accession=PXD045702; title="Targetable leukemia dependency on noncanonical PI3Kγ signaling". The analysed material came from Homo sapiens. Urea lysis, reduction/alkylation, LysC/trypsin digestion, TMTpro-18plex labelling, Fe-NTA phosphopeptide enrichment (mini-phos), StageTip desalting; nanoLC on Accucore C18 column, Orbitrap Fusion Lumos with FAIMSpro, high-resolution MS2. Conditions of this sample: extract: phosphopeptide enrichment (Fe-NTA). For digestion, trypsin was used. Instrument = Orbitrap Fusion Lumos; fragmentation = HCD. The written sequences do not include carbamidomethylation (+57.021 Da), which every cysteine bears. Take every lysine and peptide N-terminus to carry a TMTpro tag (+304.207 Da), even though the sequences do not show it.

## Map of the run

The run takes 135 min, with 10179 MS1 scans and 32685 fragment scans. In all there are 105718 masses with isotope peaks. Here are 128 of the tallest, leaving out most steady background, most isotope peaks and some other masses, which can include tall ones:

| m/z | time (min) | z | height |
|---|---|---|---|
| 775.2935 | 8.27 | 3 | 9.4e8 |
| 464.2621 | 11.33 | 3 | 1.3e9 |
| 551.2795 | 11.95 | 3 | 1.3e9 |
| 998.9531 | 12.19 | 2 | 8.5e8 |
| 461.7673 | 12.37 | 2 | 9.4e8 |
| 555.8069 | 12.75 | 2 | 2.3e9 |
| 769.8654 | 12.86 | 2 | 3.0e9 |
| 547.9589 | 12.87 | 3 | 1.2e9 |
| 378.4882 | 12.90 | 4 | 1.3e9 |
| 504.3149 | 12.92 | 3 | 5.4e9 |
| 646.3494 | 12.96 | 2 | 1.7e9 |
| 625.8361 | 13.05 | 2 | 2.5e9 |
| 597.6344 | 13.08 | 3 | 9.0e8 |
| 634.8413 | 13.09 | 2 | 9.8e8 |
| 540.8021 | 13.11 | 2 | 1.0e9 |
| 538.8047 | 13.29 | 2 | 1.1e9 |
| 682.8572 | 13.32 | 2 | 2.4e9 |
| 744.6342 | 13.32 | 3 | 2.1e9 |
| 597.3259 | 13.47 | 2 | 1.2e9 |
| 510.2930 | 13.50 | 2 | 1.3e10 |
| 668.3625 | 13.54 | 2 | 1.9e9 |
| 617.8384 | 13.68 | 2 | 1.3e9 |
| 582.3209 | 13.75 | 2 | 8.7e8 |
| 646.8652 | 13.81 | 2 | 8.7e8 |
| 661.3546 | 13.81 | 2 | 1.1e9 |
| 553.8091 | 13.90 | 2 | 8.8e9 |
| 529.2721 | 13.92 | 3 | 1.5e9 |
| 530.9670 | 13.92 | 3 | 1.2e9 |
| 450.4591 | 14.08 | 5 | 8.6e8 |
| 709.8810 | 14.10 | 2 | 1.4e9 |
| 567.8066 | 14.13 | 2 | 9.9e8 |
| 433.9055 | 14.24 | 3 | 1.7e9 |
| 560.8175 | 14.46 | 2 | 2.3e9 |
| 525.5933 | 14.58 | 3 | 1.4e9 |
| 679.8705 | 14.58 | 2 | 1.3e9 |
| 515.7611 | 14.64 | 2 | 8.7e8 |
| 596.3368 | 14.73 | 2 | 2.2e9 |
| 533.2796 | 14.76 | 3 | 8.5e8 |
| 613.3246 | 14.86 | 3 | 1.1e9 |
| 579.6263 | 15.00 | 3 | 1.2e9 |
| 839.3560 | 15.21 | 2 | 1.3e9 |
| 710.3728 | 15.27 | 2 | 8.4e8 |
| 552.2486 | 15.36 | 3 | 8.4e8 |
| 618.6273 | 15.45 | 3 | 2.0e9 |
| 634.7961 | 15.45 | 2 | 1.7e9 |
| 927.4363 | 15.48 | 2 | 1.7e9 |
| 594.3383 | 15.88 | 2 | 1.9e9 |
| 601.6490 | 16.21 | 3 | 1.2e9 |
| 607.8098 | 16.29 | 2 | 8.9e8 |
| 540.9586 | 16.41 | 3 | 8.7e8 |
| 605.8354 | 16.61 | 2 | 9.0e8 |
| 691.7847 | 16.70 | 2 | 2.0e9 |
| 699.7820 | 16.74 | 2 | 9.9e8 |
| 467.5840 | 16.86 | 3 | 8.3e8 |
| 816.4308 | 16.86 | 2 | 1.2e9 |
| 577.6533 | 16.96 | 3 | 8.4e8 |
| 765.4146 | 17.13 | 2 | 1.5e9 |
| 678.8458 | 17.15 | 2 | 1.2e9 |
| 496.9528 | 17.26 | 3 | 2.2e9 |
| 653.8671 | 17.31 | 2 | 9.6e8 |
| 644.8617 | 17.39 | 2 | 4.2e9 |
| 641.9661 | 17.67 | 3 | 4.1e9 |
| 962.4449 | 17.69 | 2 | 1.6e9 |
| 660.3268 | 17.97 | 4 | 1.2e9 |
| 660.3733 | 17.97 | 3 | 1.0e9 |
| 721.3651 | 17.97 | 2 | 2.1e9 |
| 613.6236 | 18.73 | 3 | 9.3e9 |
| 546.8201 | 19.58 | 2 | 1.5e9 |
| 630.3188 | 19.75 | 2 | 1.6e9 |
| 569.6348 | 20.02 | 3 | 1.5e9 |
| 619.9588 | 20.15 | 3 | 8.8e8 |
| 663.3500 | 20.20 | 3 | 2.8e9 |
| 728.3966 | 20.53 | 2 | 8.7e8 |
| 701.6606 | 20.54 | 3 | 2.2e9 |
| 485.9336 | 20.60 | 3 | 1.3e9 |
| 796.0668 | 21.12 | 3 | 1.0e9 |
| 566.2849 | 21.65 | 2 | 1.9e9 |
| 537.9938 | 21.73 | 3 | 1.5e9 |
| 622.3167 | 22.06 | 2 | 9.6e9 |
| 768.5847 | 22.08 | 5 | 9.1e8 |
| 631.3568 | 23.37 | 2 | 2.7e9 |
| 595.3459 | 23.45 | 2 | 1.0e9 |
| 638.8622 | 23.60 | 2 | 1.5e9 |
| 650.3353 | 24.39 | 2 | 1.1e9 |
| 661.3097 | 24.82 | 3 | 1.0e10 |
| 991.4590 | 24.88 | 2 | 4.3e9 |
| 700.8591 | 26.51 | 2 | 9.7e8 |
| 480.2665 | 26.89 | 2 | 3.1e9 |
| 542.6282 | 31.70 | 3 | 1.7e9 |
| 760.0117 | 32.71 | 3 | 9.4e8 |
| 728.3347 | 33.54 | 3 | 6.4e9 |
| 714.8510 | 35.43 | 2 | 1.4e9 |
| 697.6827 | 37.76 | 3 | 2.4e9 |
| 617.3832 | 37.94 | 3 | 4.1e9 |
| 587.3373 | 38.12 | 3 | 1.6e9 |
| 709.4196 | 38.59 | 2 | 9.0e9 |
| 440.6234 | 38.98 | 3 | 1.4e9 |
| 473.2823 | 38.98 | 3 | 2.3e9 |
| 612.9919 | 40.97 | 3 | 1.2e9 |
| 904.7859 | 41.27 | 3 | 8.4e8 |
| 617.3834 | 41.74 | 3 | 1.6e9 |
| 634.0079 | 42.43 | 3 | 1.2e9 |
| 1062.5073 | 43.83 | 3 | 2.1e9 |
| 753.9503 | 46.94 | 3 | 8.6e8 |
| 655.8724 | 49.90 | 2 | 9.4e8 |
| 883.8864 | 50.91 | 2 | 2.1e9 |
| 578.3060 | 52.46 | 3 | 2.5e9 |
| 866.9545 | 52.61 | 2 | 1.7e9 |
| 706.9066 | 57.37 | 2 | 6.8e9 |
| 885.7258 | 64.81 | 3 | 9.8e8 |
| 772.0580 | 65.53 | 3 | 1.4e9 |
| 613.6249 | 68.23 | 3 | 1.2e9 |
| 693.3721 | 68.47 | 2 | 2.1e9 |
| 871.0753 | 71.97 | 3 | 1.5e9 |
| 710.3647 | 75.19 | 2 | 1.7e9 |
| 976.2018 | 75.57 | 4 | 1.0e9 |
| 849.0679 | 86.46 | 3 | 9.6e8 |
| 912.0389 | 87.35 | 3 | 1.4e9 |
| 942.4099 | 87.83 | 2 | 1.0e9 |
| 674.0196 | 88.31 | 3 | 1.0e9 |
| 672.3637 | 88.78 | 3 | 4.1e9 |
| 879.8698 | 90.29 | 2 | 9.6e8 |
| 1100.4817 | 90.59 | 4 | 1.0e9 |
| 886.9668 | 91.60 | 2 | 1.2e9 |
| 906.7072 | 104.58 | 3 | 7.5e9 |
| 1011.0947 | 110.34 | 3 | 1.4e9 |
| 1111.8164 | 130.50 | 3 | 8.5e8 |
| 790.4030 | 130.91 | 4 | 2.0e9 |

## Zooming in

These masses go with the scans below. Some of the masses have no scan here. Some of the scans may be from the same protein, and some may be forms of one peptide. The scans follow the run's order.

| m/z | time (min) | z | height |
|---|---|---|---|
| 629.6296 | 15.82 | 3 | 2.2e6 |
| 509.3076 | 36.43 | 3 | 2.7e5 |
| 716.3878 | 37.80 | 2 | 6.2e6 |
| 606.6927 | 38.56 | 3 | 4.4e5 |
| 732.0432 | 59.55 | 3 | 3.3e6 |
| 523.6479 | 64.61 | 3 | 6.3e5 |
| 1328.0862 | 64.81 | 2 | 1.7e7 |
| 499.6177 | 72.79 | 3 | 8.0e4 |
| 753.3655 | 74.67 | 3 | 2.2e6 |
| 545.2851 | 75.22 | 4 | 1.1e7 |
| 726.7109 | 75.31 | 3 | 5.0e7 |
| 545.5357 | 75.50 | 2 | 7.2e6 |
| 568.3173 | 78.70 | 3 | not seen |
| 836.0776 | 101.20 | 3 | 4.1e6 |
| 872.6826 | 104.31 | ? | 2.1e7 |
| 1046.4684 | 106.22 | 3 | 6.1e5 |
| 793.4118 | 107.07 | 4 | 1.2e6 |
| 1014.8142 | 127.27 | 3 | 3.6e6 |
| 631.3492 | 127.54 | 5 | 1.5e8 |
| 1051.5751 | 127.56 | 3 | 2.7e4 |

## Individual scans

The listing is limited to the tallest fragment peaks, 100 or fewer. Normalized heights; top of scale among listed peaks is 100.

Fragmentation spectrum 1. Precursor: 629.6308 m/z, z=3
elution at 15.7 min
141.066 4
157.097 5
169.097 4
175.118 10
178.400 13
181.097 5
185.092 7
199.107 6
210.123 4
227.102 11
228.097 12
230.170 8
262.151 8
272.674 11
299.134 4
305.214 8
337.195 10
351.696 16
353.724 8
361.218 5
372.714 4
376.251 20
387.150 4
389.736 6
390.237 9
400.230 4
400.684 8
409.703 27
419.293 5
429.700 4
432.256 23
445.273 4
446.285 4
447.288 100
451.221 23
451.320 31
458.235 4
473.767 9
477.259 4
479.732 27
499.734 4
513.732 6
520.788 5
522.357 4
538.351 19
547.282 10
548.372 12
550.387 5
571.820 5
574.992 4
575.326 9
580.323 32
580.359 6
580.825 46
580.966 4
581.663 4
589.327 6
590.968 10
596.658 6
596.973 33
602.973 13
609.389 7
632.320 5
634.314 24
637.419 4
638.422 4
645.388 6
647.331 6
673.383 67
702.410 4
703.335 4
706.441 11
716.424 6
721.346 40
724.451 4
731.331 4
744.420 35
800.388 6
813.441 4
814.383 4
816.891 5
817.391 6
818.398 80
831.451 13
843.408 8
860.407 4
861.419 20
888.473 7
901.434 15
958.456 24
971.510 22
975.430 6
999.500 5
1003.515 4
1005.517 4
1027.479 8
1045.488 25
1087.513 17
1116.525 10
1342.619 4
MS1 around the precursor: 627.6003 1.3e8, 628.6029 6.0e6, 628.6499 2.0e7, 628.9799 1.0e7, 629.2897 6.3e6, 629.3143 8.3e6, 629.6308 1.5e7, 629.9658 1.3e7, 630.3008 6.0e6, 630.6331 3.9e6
Sequence: AAPEASGT[+79.9663]PSSDAVSR, probability 0.99
Explained peaks:
- 157.10: int. PS-CO
- 169.10: int. AP
- 175.12: y1+
- 185.09: int. PS
- 199.11: int. PE-CO
- 227.10: int. PE
- 262.15: y2+
- 305.21: whole tag
- 361.22: y3+
- 376.25: b1+
- 387.15: int. PSSD
- 409.70: y8++
- 419.29: a2+
- 432.26: y4+
- 447.29: b2+
- 451.22: y9-H3PO4++
- 479.73: y10-H3PO4++
- 547.28: y5+
- 596.97: precursor-H3PO4+++
- 634.31: y6+
- 645.39: a4+
- 673.38: b4+
- 703.34: y7-H2O+
- 716.42: a5+
- 721.35: y7+
- 744.42: b5+
- 800.39: y8-H2O+
- 813.44: b6-H2O+
- 818.40: y8+
- 831.45: b6+
- 888.47: b7+
- 901.43: y9-H3PO4+
- 958.46: y10-H3PO4+
- 971.51: b8-H3PO4+
- 1045.49: y11-H3PO4+
- 1116.53: y12-H3PO4+
- 1342.62: y14-H3PO4+

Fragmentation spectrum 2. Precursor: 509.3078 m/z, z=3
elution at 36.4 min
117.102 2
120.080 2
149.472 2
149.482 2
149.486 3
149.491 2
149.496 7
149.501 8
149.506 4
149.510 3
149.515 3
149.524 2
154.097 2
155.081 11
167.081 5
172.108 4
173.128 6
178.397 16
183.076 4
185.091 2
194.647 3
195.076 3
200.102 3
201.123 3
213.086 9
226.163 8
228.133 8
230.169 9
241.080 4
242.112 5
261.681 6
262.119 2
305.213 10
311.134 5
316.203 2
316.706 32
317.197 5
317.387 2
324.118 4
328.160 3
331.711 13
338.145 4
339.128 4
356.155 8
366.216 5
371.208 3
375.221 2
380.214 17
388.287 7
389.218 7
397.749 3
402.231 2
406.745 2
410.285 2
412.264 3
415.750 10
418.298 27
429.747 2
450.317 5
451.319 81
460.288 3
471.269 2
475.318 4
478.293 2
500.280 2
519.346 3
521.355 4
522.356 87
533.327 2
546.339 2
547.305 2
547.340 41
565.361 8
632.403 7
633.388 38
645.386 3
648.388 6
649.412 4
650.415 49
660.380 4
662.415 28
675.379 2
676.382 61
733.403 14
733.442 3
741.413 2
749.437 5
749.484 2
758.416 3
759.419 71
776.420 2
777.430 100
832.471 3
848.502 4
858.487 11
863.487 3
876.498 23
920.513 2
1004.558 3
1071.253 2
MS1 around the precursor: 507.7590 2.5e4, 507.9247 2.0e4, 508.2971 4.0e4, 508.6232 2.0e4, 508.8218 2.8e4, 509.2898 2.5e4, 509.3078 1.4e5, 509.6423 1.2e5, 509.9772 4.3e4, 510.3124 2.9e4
Sequence: LEETVQAK, probability 0.99
Explained peaks:
- 172.11: int. QA-CO
- 173.13: int. TV-CO
- 200.10: int. QA
- 201.12: int. TV
- 226.16: y1++
- 228.13: int. VQ
- 261.68: y2++
- 305.21: whole tag
- 317.20: y3-NH3++
- 418.30: b1+
- 451.32: y1+
- 519.35: a2+
- 522.36: y2+
- 547.34: b2+
- 632.40: y3-H2O+
- 633.39: y3-NH3+
- 648.39: a3+
- 650.42: y3+
- 676.38: b3+
- 749.44: a4+
- 749.48: y4+
- 759.42: b4-H2O+
- 777.43: b4+
- 848.50: a5+
- 858.49: b5-H2O+
- 876.50: b5+
- 1004.56: b6+

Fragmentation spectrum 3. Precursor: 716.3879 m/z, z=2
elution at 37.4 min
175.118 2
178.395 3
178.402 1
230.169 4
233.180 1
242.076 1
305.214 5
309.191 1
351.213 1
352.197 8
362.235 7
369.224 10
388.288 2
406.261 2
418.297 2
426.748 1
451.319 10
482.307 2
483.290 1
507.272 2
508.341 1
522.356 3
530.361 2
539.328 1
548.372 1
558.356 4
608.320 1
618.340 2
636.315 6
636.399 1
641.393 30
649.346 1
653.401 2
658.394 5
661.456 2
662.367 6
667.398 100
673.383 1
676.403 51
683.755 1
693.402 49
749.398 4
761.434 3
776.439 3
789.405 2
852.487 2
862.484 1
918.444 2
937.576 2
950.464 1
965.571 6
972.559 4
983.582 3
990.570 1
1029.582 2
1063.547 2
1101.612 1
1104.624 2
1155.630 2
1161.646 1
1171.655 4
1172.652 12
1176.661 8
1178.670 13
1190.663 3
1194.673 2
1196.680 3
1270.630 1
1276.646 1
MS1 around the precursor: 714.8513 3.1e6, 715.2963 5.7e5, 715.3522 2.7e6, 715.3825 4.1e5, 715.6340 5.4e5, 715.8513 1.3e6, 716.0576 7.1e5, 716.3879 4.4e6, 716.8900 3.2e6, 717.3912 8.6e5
Sequence: GPVT[+79.9663]PGGLPPR, probability 0.99
Explained peaks:
- 175.12: y1+
- 305.21: whole tag
- 351.21: y3-H2O+
- 352.20: y3-NH3+
- 362.24: b1+
- 369.22: y3+
- 482.31: y4+
- 530.36: a3+
- 539.33: y5+
- 558.36: b3+
- 641.39: b4-H3PO4+
- 667.40: precursor-H3PO4++
- 693.40: y7+
- 776.44: y8-H3PO4+
- 852.49: b7-H3PO4+
- 950.46: b7+
- 965.57: b8-H3PO4+
- 972.56: y10-H3PO4+
- 1063.55: b8+

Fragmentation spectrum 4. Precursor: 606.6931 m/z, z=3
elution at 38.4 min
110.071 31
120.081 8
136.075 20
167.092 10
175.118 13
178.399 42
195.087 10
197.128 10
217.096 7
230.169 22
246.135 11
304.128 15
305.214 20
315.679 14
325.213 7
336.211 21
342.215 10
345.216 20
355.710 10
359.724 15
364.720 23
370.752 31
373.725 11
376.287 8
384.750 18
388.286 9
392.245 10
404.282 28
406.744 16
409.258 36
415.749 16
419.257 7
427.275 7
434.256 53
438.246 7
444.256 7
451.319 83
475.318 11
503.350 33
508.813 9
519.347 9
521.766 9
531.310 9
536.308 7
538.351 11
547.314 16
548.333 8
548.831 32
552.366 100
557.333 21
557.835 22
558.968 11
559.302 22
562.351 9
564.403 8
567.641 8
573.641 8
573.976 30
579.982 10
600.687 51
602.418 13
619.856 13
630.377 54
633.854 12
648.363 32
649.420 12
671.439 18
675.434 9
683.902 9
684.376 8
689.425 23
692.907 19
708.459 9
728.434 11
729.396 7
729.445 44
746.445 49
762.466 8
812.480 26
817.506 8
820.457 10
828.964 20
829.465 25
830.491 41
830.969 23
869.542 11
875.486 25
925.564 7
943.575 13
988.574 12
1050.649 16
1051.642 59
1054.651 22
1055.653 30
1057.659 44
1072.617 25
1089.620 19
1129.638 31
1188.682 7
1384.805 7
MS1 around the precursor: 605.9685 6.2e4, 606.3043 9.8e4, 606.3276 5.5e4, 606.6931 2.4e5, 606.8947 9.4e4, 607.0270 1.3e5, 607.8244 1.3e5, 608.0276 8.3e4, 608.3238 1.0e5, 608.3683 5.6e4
Sequence: EPVVTLEGHTK, probability 0.99
Explained peaks:
- 110.07: Imm-H
- 167.09: int. GH-CO
- 195.09: int. GH
- 197.13: int. PV
- 305.21: whole tag
- 336.21: y3-H2O++
- 345.22: y3++
- 364.72: y4-H2O++
- 373.73: y4++
- 434.26: b1+
- 438.25: y5++
- 451.32: y1+
- 531.31: b2+
- 536.31: y7-H2O++
- 552.37: y2+
- 600.69: precursor-H2O+++
- 630.38: b3+
- 633.85: b9++
- 683.90: y10-H2O++
- 684.38: b10++
- 689.43: y3+
- 692.91: y10++
- 728.43: y4-H2O+
- 729.45: b4+
- 746.45: y4+
- 812.48: b5-H2O+
- 830.49: b5+
- 875.49: y5+
- 925.56: b6-H2O+
- 943.58: b6+
- 988.57: y6+
- 1072.62: b7+
- 1089.62: y7+
- 1129.64: b8+
- 1188.68: y8+
- 1384.81: y10+

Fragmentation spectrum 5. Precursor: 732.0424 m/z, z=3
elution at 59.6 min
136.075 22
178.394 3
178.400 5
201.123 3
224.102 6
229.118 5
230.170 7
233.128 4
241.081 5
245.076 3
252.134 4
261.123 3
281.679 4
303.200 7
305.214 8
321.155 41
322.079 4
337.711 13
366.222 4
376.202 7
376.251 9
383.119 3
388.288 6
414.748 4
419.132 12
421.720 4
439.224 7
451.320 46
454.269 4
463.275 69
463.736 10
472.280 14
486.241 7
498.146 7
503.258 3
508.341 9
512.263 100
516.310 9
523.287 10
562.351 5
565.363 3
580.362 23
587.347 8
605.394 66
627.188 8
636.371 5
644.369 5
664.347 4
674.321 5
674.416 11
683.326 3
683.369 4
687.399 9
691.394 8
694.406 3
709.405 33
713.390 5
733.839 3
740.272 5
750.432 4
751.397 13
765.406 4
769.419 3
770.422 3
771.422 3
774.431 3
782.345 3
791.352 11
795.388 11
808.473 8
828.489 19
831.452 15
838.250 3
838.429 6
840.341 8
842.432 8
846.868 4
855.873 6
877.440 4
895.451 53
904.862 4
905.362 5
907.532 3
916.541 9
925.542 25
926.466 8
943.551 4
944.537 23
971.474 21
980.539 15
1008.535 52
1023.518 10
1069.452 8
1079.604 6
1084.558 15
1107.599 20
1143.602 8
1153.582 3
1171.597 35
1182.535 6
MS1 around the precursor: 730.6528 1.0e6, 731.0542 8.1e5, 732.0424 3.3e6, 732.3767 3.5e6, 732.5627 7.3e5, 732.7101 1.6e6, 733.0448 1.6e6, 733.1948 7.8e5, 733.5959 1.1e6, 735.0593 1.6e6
Sequence: AM[+15.9949]LDSGIYPPGS[+79.9663]PGK, probability 0.99
Explained peaks:
- 136.08: Imm-Y
- 201.12: int. LD-CO
- 229.12: int. LD
- 233.13: int. YP-CO
- 252.13: int. PPG
- 261.12: int. YP
- 303.20: y3++
- 305.21: whole tag
- 322.08: int. PGS[+79.9663]
- 337.71: y4-H3PO4++
- 366.22: y5-H3PO4++
- 376.25: b1+
- 414.75: y6-H3PO4++
- 419.13: int. PPGS[+79.9663]
- 451.32: y1+
- 463.28: y7-H3PO4++
- 463.74: y6++
- 503.26: y7-H2O++
- 508.34: y2+
- 512.26: y7++
- 523.29: b2+
- 605.39: y3+
- 636.37: b3+
- 674.42: y4-H3PO4+
- 687.40: b4-CH4SO+
- 751.40: b4+
- 774.43: b5-CH4SO+
- 828.49: y6-H3PO4+
- 831.45: b6-CH4SO+
- 838.43: b5+
- 877.44: b6-H2O+
- 895.45: b6+
- 925.54: y7-H3PO4+
- 926.47: y6+
- 944.54: b7-CH4SO+
- 980.54: a7+
- 1008.54: b7+
- 1023.52: y7+
- 1107.60: b8-CH4SO+
- 1143.60: a8+
- 1153.58: b8-H2O+
- 1171.60: b8+

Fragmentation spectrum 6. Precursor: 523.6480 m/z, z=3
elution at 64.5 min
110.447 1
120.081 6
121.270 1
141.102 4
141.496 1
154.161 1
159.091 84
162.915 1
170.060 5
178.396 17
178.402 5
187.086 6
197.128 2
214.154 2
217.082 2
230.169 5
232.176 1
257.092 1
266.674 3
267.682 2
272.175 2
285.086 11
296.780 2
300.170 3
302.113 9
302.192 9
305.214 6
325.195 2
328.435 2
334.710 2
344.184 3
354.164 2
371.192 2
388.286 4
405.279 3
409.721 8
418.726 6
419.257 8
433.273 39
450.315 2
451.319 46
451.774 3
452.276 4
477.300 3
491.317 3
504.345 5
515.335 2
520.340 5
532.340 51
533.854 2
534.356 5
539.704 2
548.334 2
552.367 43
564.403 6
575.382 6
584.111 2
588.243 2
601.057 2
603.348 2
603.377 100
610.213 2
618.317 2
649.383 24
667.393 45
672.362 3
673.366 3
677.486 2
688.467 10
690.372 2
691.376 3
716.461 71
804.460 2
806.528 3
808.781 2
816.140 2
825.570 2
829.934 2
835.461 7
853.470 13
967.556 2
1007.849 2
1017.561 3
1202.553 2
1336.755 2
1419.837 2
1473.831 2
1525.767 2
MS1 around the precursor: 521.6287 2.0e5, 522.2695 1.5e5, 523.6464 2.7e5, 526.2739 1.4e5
Sequence: QVALWDTK, probability 0.99
Explained peaks:
- 159.09: Imm-W
- 217.08: int. DT
- 267.68: y2-H2O++
- 272.18: int. LW-CO
- 300.17: int. LW
- 302.11: int. WD
- 305.21: whole tag
- 325.20: y3-H2O++
- 405.28: a1+
- 418.73: y4-NH3++
- 433.27: b1+
- 451.32: y1+
- 504.35: a2+
- 532.34: b2+
- 534.36: y2-H2O+
- 552.37: y2+
- 575.38: a3+
- 603.38: b3+
- 649.38: y3-H2O+
- 667.39: y3+
- 688.47: a4+
- 716.46: b4+
- 835.46: y4-H2O+
- 853.47: y4+
- 1017.56: b6+

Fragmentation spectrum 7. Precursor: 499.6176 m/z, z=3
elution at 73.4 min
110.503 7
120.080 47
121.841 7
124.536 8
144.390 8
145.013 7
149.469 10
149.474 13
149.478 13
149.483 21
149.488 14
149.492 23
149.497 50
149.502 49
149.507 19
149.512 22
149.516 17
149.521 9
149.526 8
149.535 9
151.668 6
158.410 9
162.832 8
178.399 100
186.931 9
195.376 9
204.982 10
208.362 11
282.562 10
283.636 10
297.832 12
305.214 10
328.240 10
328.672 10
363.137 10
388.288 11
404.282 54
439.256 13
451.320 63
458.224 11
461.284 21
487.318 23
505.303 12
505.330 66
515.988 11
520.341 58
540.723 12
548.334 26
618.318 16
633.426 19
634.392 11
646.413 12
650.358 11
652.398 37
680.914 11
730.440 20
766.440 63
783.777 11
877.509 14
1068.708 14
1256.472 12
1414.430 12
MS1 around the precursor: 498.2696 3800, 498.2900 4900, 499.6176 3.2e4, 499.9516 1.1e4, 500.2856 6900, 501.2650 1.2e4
Sequence: VTFNLS[+79.9663]K, probability 0.95
Explained peaks:
- 120.08: Imm-F
- 305.21: whole tag
- 404.28: b1+
- 451.32: y1+
- 487.32: b2-H2O+
- 505.33: b2+
- 520.34: y2-H3PO4+
- 618.32: y2+
- 633.43: y3-H3PO4+
- 634.39: b3-H2O+
- 652.40: b3+
- 766.44: b4+

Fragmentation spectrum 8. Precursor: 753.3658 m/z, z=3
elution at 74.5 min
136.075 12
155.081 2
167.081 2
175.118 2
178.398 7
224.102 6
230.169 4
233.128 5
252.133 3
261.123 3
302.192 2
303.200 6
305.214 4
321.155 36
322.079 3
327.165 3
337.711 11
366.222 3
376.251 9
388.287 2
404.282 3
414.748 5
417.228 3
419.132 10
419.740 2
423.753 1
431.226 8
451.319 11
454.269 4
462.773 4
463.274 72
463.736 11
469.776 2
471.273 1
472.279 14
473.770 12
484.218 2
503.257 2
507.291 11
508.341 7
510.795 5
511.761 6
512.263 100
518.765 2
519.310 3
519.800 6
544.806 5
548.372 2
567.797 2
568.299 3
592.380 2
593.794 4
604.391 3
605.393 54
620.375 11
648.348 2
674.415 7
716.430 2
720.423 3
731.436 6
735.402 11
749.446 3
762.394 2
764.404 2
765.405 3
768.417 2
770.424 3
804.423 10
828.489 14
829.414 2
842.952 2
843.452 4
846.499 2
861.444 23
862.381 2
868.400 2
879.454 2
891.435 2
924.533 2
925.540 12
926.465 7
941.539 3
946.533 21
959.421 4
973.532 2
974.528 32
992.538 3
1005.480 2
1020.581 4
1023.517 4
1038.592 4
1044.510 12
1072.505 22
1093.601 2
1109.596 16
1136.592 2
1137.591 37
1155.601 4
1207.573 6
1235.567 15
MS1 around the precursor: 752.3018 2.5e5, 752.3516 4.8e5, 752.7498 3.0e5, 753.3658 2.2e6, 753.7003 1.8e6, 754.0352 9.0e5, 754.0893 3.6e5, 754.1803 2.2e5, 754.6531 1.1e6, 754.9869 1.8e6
Against scan 5, the neutral mass is about 63.97 Da heavier. Shared peaks include scan 5's y1+, y2+, y3+, y3++, y6+, y6++, y7+ and y7++. Shifted by that mass: scan 5's b6+ to 959.42, b7+ to 1072.51, b8+ to 1235.57.
Sequence: AMLDS[+79.9663]GIYPPGS[+79.9663]PGK, probability 0.99
Explained peaks:
- 136.08: Imm-Y
- 155.08: int. PG
- 233.13: int. YP-CO
- 252.13: int. PPG
- 261.12: int. YP
- 303.20: y3++
- 305.21: whole tag
- 322.08: int. PGS[+79.9663]
- 337.71: y4-H3PO4++
- 366.22: y5-H3PO4++
- 376.25: b1+
- 414.75: y6-H3PO4++
- 419.13: int. PPGS[+79.9663]
- 431.23: int. GIYP
- 451.32: y1+
- 463.27: y7-H3PO4++
- 463.74: y6++
- 503.26: y7-H2O++
- 507.29: b2+
- 508.34: y2+
- 512.26: y7++
- 544.81: y8-H3PO4++
- 592.38: a3+
- 593.79: y8++
- 605.39: y3+
- 620.38: b3+
- 674.42: y4-H3PO4+
- 731.44: y5-H3PO4+
- 735.40: b4+
- 804.42: b5-H3PO4+
- 828.49: y6-H3PO4+
- 829.41: y5+
- 861.44: b6-H3PO4+
- 925.54: y7-H3PO4+
- 926.47: y6+
- 959.42: b6+
- 974.53: b7-H3PO4+
- 1023.52: y7+
- 1044.51: a7+
- 1072.51: b7+
- 1137.59: b8-H3PO4+
- 1207.57: a8+
- 1235.57: b8+

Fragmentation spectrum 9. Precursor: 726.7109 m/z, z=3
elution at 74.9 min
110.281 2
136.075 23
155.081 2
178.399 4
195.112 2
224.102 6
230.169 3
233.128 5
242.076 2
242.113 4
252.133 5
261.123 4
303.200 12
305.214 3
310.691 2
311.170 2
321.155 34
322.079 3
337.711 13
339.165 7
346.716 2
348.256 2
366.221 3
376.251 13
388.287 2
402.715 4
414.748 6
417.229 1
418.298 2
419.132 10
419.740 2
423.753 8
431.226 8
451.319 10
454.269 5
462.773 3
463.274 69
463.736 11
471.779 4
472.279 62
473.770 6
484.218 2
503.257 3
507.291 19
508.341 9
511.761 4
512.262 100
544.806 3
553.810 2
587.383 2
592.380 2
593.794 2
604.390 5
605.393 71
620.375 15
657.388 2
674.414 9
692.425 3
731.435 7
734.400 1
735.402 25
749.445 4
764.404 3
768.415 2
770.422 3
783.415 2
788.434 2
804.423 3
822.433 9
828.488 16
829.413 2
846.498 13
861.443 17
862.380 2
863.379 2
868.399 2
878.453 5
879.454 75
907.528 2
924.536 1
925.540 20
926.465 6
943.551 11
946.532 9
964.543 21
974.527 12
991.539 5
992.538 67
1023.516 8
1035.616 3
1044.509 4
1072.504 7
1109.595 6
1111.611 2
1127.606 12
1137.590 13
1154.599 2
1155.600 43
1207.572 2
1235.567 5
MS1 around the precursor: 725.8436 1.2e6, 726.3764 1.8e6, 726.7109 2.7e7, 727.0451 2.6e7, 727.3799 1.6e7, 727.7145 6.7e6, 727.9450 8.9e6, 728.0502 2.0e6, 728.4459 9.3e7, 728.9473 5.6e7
Against scan 8, the neutral mass is about 79.96 Da lighter. The peaks in common include that scan's y3+, y3++, y5+, y6+, y6++, y7+, y7++ and y8++. Shifted by that mass: scan 8's b6+ to 879.45, b7+ to 992.54, b8+ to 1155.60.
Sequence: AMLDSGIYPPGS[+79.9663]PGK, probability 0.99
Explained peaks:
- 136.08: Imm-Y
- 155.08: int. PG
- 195.11: int. PP
- 233.13: int. YP-CO
- 252.13: int. PPG
- 261.12: int. YP
- 303.20: y3++
- 305.21: whole tag
- 322.08: int. PGS[+79.9663]
- 337.71: y4-H3PO4++
- 348.26: a1+
- 366.22: y5-H3PO4++
- 376.25: b1+
- 414.75: y6-H3PO4++
- 419.13: int. PPGS[+79.9663]
- 431.23: int. GIYP
- 451.32: y1+
- 463.27: y7-H3PO4++
- 463.74: y6++
- 503.26: y7-H2O++
- 507.29: b2+
- 508.34: y2+
- 512.26: y7++
- 544.81: y8-H3PO4++
- 587.38: y3-H2O+
- 592.38: a3+
- 593.79: y8++
- 605.39: y3+
- 620.38: b3+
- 674.41: y4-H3PO4+
- 731.44: y5-H3PO4+
- 735.40: b4+
- 804.42: b5-H2O+
- 822.43: b5+
- 828.49: y6-H3PO4+
- 829.41: y5+
- 861.44: b6-H2O+
- 879.45: b6+
- 925.54: y7-H3PO4+
- 926.47: y6+
- 964.54: a7+
- 974.53: b7-H2O+
- 992.54: b7+
- 1023.52: y7+
- 1127.61: a8+
- 1137.59: b8-H2O+
- 1155.60: b8+

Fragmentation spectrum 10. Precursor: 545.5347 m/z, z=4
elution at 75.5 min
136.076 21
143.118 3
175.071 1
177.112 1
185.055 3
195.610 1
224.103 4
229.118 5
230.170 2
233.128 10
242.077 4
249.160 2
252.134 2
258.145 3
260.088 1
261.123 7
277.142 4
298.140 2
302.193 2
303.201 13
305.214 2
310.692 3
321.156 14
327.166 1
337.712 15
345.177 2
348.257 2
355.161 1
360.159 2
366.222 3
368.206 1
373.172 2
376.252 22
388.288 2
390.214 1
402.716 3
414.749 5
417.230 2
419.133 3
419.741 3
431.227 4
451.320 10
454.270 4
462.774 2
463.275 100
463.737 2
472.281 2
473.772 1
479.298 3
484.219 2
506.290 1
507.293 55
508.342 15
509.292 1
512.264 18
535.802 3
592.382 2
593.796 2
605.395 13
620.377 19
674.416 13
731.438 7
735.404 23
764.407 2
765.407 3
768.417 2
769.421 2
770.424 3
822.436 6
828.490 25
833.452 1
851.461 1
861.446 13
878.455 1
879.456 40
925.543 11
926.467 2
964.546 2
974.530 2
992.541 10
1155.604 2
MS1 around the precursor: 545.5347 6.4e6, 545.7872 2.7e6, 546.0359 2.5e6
Sequence: AMLDSGIYPPGS[+79.9663]PGK as its M+1 isotope, probability 0.99
Explained peaks:
- 136.08: Imm-Y
- 229.12: int. LD
- 233.13: int. YP-CO
- 242.08: int. DSG-H2O
- 252.13: int. PPG
- 258.15: int. SGI
- 260.09: int. DSG
- 261.12: int. YP
- 303.20: y3++
- 305.21: whole tag
- 337.71: y4-H3PO4++
- 348.26: a1+
- 360.16: int. MLD
- 366.22: y5-H3PO4++
- 373.17: int. LDSG
- 376.25: b1+
- 414.75: y6-H3PO4++
- 419.13: int. PPGS[+79.9663]
- 431.23: int. GIYP
- 451.32: y1+
- 463.28: y7-H3PO4++
- 463.74: y6++
- 479.30: a2+
- 507.29: b2+
- 508.34: y2+
- 512.26: y7++
- 592.38: a3+
- 593.80: y8++
- 605.40: y3+
- 620.38: b3+
- 674.42: y4-H3PO4+
- 731.44: y5-H3PO4+
- 735.40: b4+
- 822.44: b5+
- 828.49: y6-H3PO4+
- 851.46: a6+
- 861.45: b6-H2O+
- 879.46: b6+
- 925.54: y7-H3PO4+
- 926.47: y6+
- 964.55: a7+
- 974.53: b7-H2O+
- 992.54: b7+
- 1155.60: b8+

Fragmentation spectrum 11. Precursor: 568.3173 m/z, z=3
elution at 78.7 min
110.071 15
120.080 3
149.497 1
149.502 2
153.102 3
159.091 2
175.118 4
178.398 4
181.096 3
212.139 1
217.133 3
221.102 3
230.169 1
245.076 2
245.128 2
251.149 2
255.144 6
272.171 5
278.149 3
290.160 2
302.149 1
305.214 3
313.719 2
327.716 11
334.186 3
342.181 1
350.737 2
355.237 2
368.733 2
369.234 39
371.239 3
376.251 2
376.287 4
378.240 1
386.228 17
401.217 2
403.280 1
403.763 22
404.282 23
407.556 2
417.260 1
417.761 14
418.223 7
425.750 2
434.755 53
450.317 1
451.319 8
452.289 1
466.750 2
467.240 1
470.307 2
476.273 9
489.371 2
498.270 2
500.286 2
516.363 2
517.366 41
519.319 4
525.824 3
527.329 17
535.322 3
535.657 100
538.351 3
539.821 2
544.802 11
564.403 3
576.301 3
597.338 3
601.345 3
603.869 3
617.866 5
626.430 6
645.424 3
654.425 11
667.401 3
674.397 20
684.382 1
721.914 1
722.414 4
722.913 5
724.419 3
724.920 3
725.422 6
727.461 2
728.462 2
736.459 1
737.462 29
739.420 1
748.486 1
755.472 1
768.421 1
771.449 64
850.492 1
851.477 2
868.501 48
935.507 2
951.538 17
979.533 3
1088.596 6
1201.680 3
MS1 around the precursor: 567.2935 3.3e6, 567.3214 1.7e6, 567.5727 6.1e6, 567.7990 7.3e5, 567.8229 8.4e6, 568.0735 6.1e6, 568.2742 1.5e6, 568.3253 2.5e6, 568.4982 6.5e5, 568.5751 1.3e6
Sequence: VLHT[+79.9663]PPFGVVPR, probability 0.99
Explained peaks:
- 110.07: Imm-H
- 120.08: Imm-F
- 175.12: y1+
- 217.13: int. PF-CO
- 245.13: int. PF
- 251.15: int. LH
- 255.14: y2-NH3+
- 272.17: y2+
- 302.15: int. PFG
- 305.21: whole tag
- 327.72: b3++
- 342.18: int. PPF
- 369.23: b4-H3PO4++
- 371.24: y3+
- 376.29: a1+
- 386.23: y7++
- 401.22: int. PFGV
- 404.28: b1+
- 417.76: b5-H3PO4++
- 418.22: b4++
- 434.76: y8++
- 466.75: b5++
- 470.31: y4+
- 476.27: y9-H3PO4++
- 489.37: a2+
- 498.27: int. PPFGV
- 500.29: int. PFGVV
- 517.37: b2+
- 527.33: y5+
- 535.66: precursor-H3PO4+++
- 539.82: b7-H3PO4++
- 544.80: y10-H3PO4++
- 597.34: int. PPFGVV
- 601.35: y11-H3PO4++
- 617.87: b9-H3PO4++
- 626.43: a3+
- 654.43: b3+
- 667.40: b10-H3PO4++
- 674.40: y6+
- 737.46: b4-H3PO4+
- 771.45: y7+
- 851.48: y8-NH3+
- 868.50: y8+
- 951.54: y9-H3PO4+
- 1088.60: y10-H3PO4+
- 1201.68: y11-H3PO4+

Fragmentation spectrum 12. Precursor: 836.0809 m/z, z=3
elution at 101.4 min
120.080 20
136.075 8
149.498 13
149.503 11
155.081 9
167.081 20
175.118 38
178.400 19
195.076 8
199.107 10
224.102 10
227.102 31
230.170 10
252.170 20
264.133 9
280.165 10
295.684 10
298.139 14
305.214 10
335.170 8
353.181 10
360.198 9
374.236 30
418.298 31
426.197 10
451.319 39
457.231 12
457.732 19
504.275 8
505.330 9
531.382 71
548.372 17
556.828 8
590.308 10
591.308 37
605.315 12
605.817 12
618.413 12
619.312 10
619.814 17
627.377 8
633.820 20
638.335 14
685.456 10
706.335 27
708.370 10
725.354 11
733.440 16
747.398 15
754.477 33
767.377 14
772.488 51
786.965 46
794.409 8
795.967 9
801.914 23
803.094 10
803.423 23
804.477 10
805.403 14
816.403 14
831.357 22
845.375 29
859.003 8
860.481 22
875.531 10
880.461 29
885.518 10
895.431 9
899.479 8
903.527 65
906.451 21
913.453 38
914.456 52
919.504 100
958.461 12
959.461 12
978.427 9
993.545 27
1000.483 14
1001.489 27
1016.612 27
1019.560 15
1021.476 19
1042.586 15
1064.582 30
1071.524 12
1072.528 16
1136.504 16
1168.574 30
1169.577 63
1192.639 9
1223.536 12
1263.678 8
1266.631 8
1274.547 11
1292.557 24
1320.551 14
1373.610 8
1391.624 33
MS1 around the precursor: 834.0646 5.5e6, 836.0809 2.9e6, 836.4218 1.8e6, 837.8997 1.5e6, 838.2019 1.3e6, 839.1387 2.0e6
Sequence: ILPGSMIVS[+79.9663]SDDTVDSTIDR as its M+1 isotope, probability 0.85 or ILPGSMIVSS[+79.9663]DDTVDSTIDR as its M+1 isotope, probability 0.05
The site of the modification is ambiguous.
Explained peaks, assuming the first:
- 175.12: y1+
- 305.21: whole tag
- 418.30: b1+
- 504.28: y4+
- 531.38: b2+
- 591.31: y5+
- 685.46: b4+
- 706.34: y6+
- 754.48: b5-H2O+
- 772.49: b5+
- 805.40: y7+
- 875.53: a6+
- 885.52: b6-H2O+
- 903.53: b6+
- 906.45: y8+
- 1016.61: b7+
- 1021.48: y9+
- 1136.50: y10+
- 1223.54: y11+
- 1292.56: y12-H3PO4+
- 1391.62: y13-H3PO4+

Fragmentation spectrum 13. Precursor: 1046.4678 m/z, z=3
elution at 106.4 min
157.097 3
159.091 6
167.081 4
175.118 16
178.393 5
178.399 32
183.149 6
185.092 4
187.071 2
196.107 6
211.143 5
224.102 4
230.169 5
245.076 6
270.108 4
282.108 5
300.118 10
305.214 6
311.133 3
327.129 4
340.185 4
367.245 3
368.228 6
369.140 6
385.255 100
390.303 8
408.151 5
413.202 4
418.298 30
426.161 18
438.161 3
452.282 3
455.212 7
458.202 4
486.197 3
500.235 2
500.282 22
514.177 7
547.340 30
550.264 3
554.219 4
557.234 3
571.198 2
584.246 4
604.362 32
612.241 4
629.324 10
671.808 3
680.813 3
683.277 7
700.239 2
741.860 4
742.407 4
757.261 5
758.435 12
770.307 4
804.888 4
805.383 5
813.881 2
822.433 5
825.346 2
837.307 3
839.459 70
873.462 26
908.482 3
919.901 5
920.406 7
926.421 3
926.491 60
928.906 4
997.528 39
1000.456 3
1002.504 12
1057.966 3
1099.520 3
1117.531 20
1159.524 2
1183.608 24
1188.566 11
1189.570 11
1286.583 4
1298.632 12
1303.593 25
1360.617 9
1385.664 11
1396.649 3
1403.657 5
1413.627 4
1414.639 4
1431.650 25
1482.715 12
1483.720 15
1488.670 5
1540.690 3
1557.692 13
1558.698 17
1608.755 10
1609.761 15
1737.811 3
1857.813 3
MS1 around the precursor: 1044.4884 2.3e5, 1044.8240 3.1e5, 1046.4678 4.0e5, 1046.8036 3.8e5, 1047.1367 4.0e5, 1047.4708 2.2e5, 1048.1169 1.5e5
Sequence: LEGPGDEDADGAGS[+79.9663]PSDWASPLEDPLR, probability 0.99
Explained peaks:
- 157.10: int. PS-CO
- 159.09: Imm-W
- 167.08: int. PS-H2O
- 175.12: y1+
- 183.15: int. PL-CO
- 185.09: int. PS
- 187.07: int. EG
- 211.14: int. PL
- 245.08: int. DE
- 270.11: int. PGD
- 282.11: int. PSD-H2O
- 300.12: int. PSD
- 305.21: whole tag
- 327.13: int. GPGD
- 340.19: int. PLE
- 367.25: y3-H2O+
- 368.23: y3-NH3+
- 385.26: y3+
- 390.30: a1+
- 418.30: b1+
- 455.21: int. PLED
- 486.20: int. PSDW
- 500.28: y4+
- 514.18: int. PGDED
- 547.34: b2+
- 557.23: int. PSDWA
- 604.36: b3+
- 629.32: y5+
- 741.86: y13++
- 742.41: y6+
- 758.44: b5+
- 804.89: y15-H3PO4++
- 805.38: y15-H3PO4++ iso1
- 822.43: y7-NH3+
- 839.46: y7+
- 873.46: b6+
- 908.48: y8-H2O+
- 926.42: y18-H3PO4++
- 926.49: y8+
- 997.53: y9+
- 1002.50: b7+
- 1099.52: b8-H2O+
- 1117.53: b8+
- 1183.61: y10+
- 1188.57: b9+
- 1189.57: b9+ iso1
- 1298.63: y11+
- 1303.59: b10+
- 1360.62: b11+
- 1385.66: y12+
- 1403.66: a12+
- 1431.65: b12+
- 1482.72: y13+
- 1483.72: y13+ iso1
- 1488.67: b13+
- 1557.69: b14-H3PO4+
- 1558.70: b14-H3PO4+ iso1
- 1608.76: y15-H3PO4+
- 1609.76: y15-H3PO4+ iso1

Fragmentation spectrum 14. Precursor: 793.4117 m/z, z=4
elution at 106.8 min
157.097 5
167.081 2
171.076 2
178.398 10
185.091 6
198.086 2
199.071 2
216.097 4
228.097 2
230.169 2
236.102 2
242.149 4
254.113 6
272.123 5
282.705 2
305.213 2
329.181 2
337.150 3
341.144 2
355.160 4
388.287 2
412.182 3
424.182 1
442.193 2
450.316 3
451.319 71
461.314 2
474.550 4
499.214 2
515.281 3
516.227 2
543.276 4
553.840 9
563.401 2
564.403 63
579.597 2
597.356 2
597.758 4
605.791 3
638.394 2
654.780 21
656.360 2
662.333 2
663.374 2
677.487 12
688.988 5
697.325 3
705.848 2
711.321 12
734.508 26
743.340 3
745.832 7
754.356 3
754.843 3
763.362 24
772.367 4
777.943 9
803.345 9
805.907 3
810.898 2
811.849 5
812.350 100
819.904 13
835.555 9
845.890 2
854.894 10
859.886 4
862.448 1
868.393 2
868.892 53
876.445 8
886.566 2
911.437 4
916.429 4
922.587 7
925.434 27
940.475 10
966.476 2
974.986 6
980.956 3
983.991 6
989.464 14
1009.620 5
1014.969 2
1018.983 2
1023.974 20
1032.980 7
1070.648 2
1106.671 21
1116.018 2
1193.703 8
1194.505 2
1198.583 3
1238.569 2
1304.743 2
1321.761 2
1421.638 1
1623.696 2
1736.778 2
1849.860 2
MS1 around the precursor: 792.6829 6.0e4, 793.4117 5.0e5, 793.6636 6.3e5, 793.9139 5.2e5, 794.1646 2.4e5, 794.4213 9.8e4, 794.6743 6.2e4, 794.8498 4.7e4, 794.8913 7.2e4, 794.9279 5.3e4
Sequence: RSDSS[+79.9663]GGYNLSDIIQSPSSTGLLK, probability 0.50 or RSDS[+79.9663]SGGYNLSDIIQSPSSTGLLK, probability 0.40 or RS[+79.9663]DSSGGYNLSDIIQSPSSTGLLK, probability 0.05
The site of the modification is ambiguous.
Explained peaks, assuming the first:
- 157.10: int. SP-CO
- 167.08: int. SP-H2O
- 185.09: int. SP
- 198.09: int. QS-H2O
- 216.10: int. QS
- 242.15: int. IQ
- 254.11: int. SPS-H2O
- 272.12: int. SPS
- 282.71: y2++
- 305.21: whole tag
- 329.18: int. IQS
- 451.32: y1+
- 461.31: b1+
- 516.23: b7++
- 543.28: int. PSSTGL
- 553.84: y8++
- 564.40: y2+
- 597.36: y9++
- 597.76: b8++
- 605.79: b9-H3PO4++
- 654.78: b9++
- 662.33: b10-H3PO4++
- 663.37: b3+
- 677.49: y3+
- 705.85: b11-H3PO4++
- 711.32: b10++
- 734.51: y4+
- 745.83: b11-H2O++
- 754.84: b11++
- 763.36: b12-H3PO4++
- 803.35: b12-H2O++
- 812.35: b12++
- 819.90: b13-H3PO4++
- 835.56: y5+
- 859.89: b13-H2O++
- 868.89: b13++
- 876.45: b6-H3PO4+
- 916.43: b14-H2O++
- 922.59: y6+
- 925.43: b14++
- 940.48: b15-H3PO4++
- 980.96: b15-NH3++
- 983.99: b16-H3PO4++
- 989.46: b15++
- 1009.62: y7+
- 1023.97: b16-H2O++
- 1032.98: b16++
- 1106.67: y8+
- 1116.02: b18-H2O++
- 1193.70: y9+
- 1194.51: b8+
- 1198.58: b21-H3PO4++
- 1238.57: b21-H2O++
- 1304.74: y10-NH3+
- 1321.76: y10+
- 1421.64: b10+
- 1623.70: b12+
- 1736.78: b13+
- 1849.86: b14+

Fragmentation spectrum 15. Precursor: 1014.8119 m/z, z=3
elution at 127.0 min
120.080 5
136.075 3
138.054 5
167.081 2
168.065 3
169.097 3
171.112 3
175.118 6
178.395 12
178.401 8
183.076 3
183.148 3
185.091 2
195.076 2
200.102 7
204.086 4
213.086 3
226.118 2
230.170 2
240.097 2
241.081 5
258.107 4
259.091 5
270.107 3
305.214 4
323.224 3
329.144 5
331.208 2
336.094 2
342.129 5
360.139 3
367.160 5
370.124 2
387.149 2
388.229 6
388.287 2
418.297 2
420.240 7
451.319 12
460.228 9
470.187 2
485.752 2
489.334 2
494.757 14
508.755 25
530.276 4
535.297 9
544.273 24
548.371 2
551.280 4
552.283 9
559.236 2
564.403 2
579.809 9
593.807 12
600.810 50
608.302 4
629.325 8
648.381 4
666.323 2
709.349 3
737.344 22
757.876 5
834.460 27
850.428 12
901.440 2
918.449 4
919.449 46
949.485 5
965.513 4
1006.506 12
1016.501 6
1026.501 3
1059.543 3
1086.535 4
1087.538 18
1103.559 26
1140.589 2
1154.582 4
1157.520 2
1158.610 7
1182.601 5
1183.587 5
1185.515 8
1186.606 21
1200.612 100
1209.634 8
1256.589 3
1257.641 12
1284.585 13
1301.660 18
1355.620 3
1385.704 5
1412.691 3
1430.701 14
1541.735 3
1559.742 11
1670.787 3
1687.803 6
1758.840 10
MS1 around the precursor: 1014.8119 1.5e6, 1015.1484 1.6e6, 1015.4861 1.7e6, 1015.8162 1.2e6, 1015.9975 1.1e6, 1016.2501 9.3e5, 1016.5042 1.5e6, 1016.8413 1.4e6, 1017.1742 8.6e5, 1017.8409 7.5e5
Sequence: DMGELS[+79.9663]PAVAQEETPPGDWLFGGVR, probability 0.99
Explained peaks:
- 120.08: Imm-F
- 169.10: int. PA
- 171.11: int. AV
- 175.12: y1+
- 200.10: int. AQ
- 240.10: int. QE-H2O
- 241.08: int. EE-H2O
- 258.11: int. QE
- 259.09: int. EE
- 270.11: int. PGD
- 305.21: whole tag
- 329.14: int. AQE
- 331.21: y3+
- 336.09: int. S[+79.9663]PA
- 342.13: int. EET-H2O
- 360.14: int. EET
- 367.16: int. PPGD
- 387.15: int. QEE
- 388.23: y4+
- 420.24: b1+
- 494.76: y9-H2O++
- 535.30: y5+
- 551.28: b2+
- 552.28: y10++
- 600.81: y11++
- 608.30: b3+
- 648.38: y6+
- 666.32: int. PPGDWL
- 709.35: a4+
- 737.34: b4+
- 834.46: y7+
- 850.43: b5+
- 919.45: b6-H3PO4+
- 949.49: y8+
- 1006.51: y9+
- 1016.50: b7-H3PO4+
- 1086.54: y10-NH3+
- 1087.54: b8-H3PO4+
- 1103.56: y10+
- 1157.52: a8+
- 1182.60: y11-H2O+
- 1183.59: y11-NH3+
- 1185.52: b8+
- 1186.61: b9-H3PO4+
- 1200.61: y11+
- 1256.59: a9+
- 1257.64: b10-H3PO4+
- 1284.59: b9+
- 1301.66: y12+
- 1355.62: b10+
- 1385.70: b11-H3PO4+
- 1412.69: y13-H2O+
- 1430.70: y13+
- 1541.74: y14-H2O+
- 1559.74: y14+
- 1670.79: y15-NH3+
- 1687.80: y15+
- 1758.84: y16+

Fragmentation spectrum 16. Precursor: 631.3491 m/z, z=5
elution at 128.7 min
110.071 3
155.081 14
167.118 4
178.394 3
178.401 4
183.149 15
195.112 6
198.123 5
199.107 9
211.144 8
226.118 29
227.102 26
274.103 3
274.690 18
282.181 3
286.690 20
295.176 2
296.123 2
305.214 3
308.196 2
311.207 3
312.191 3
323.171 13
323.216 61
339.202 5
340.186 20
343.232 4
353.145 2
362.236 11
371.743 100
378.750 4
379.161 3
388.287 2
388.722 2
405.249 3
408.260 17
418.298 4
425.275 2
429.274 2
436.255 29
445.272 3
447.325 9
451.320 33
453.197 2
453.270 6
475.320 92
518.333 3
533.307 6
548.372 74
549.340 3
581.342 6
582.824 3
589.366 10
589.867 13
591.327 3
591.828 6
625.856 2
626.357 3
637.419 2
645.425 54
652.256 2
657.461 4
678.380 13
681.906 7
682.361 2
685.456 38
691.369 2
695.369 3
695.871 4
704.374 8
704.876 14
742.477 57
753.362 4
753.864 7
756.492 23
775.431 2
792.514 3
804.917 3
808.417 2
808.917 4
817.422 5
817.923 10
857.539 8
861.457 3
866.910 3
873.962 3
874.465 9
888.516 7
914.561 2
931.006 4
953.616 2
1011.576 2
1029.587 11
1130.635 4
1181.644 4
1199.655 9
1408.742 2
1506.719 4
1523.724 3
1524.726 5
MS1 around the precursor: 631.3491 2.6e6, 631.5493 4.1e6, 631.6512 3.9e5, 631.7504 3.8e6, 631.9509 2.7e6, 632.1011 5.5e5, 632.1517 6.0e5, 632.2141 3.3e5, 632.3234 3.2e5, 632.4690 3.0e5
Sequence: GIPLATGDTS[+79.9663]PEPELLPGAPLPPPK, probability 0.98
Explained peaks:
- 155.08: int. PG
- 167.12: int. PP-CO
- 183.15: int. IP-CO
- 195.11: int. PP
- 199.11: int. PE-CO
- 211.14: int. IP
- 226.12: int. PGA
- 227.10: int. PE
- 274.10: int. TGD
- 274.69: y2++
- 282.18: int. PLA
- 305.21: whole tag
- 308.20: int. PLP
- 323.17: int. PGAP
- 323.22: y3++
- 339.20: int. LPGA
- 340.19: int. PEL
- 362.24: b1+
- 371.74: y4++
- 405.25: int. PLPP
- 436.26: int. PGAPL
- 447.33: a2+
- 451.32: y1+
- 453.20: int. PEPE
- 453.27: int. PELL
- 475.32: b2+
- 533.31: int. PGAPLP
- 548.37: y2+
- 589.37: y9++
- 589.87: y9++ iso1
- 645.43: y3+
- 657.46: a4+
- 685.46: b4+
- 742.48: y4+
- 756.49: b5+
- 857.54: b6+
- 914.56: b7+
- 1011.58: b8-H2O+
- 1029.59: b8+
- 1130.64: b9+
- 1199.66: b10-H3PO4+
- 1523.72: b12+
- 1524.73: b12+ iso1

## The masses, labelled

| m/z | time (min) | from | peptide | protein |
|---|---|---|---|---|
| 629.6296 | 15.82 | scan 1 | AAPEASGT[+79.9663]PSSDAVSR | CORO1A |
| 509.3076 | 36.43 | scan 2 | LEETVQAK | CORO1A |
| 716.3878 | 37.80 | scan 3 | GPVT[+79.9663]PGGLPPR | CSTF2T |
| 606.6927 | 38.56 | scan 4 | EPVVTLEGHTK | CORO1A |
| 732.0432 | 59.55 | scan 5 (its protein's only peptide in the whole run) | AM[+15.9949]LDSGIYPPGS[+79.9663]PGK | SNAPIN (rests on one peptide) |
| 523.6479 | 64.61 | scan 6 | QVALWDTK | CORO1A |
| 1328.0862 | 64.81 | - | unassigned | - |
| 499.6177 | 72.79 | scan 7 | VTFNLS[+79.9663]K | KIN |
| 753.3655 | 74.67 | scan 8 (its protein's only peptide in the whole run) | AMLDS[+79.9663]GIYPPGS[+79.9663]PGK | SNAPIN (rests on one peptide) |
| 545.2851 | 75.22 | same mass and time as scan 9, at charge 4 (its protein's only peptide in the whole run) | AMLDSGIYPPGS[+79.9663]PGK | SNAPIN (rests on one peptide) |
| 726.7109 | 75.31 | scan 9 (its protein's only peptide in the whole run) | AMLDSGIYPPGS[+79.9663]PGK | SNAPIN (rests on one peptide) |
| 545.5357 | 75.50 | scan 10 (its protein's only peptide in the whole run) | AMLDSGIYPPGS[+79.9663]PGK as its M+1 isotope | SNAPIN (rests on one peptide) |
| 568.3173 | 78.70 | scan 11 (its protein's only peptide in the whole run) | VLHT[+79.9663]PPFGVVPR | BCL11A (rests on one peptide) |
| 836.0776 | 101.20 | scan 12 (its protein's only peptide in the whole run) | ILPGSMIVS[+79.9663]SDDTVDSTIDR as its M+1 isotope (site uncertain) | DBR1 (rests on one peptide) |
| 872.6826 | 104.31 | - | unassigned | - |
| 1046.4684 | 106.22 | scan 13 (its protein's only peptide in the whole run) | LEGPGDEDADGAGS[+79.9663]PSDWASPLEDPLR | TBC1D12 (rests on one peptide) |
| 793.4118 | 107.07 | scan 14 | RSDSS[+79.9663]GGYNLSDIIQSPSSTGLLK (site uncertain) | IBTK |
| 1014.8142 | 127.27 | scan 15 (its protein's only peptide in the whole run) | DMGELS[+79.9663]PAVAQEETPPGDWLFGGVR | ZNF746 (rests on one peptide) |
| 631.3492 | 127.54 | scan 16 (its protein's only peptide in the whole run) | GIPLATGDTS[+79.9663]PEPELLPGAPLPPPK | EIF3G (rests on one peptide) |
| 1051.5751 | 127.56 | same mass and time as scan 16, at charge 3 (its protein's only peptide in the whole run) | GIPLATGDTS[+79.9663]PEPELLPGAPLPPPK | EIF3G (rests on one peptide) |

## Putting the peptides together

- Scans 1, 2, 4 and 6: 4 peptides of Coronin-1A (CORO1A, P31146). These scans cover residues 122-132, 246-253, 417-432 and 454-461 of its 461 residues.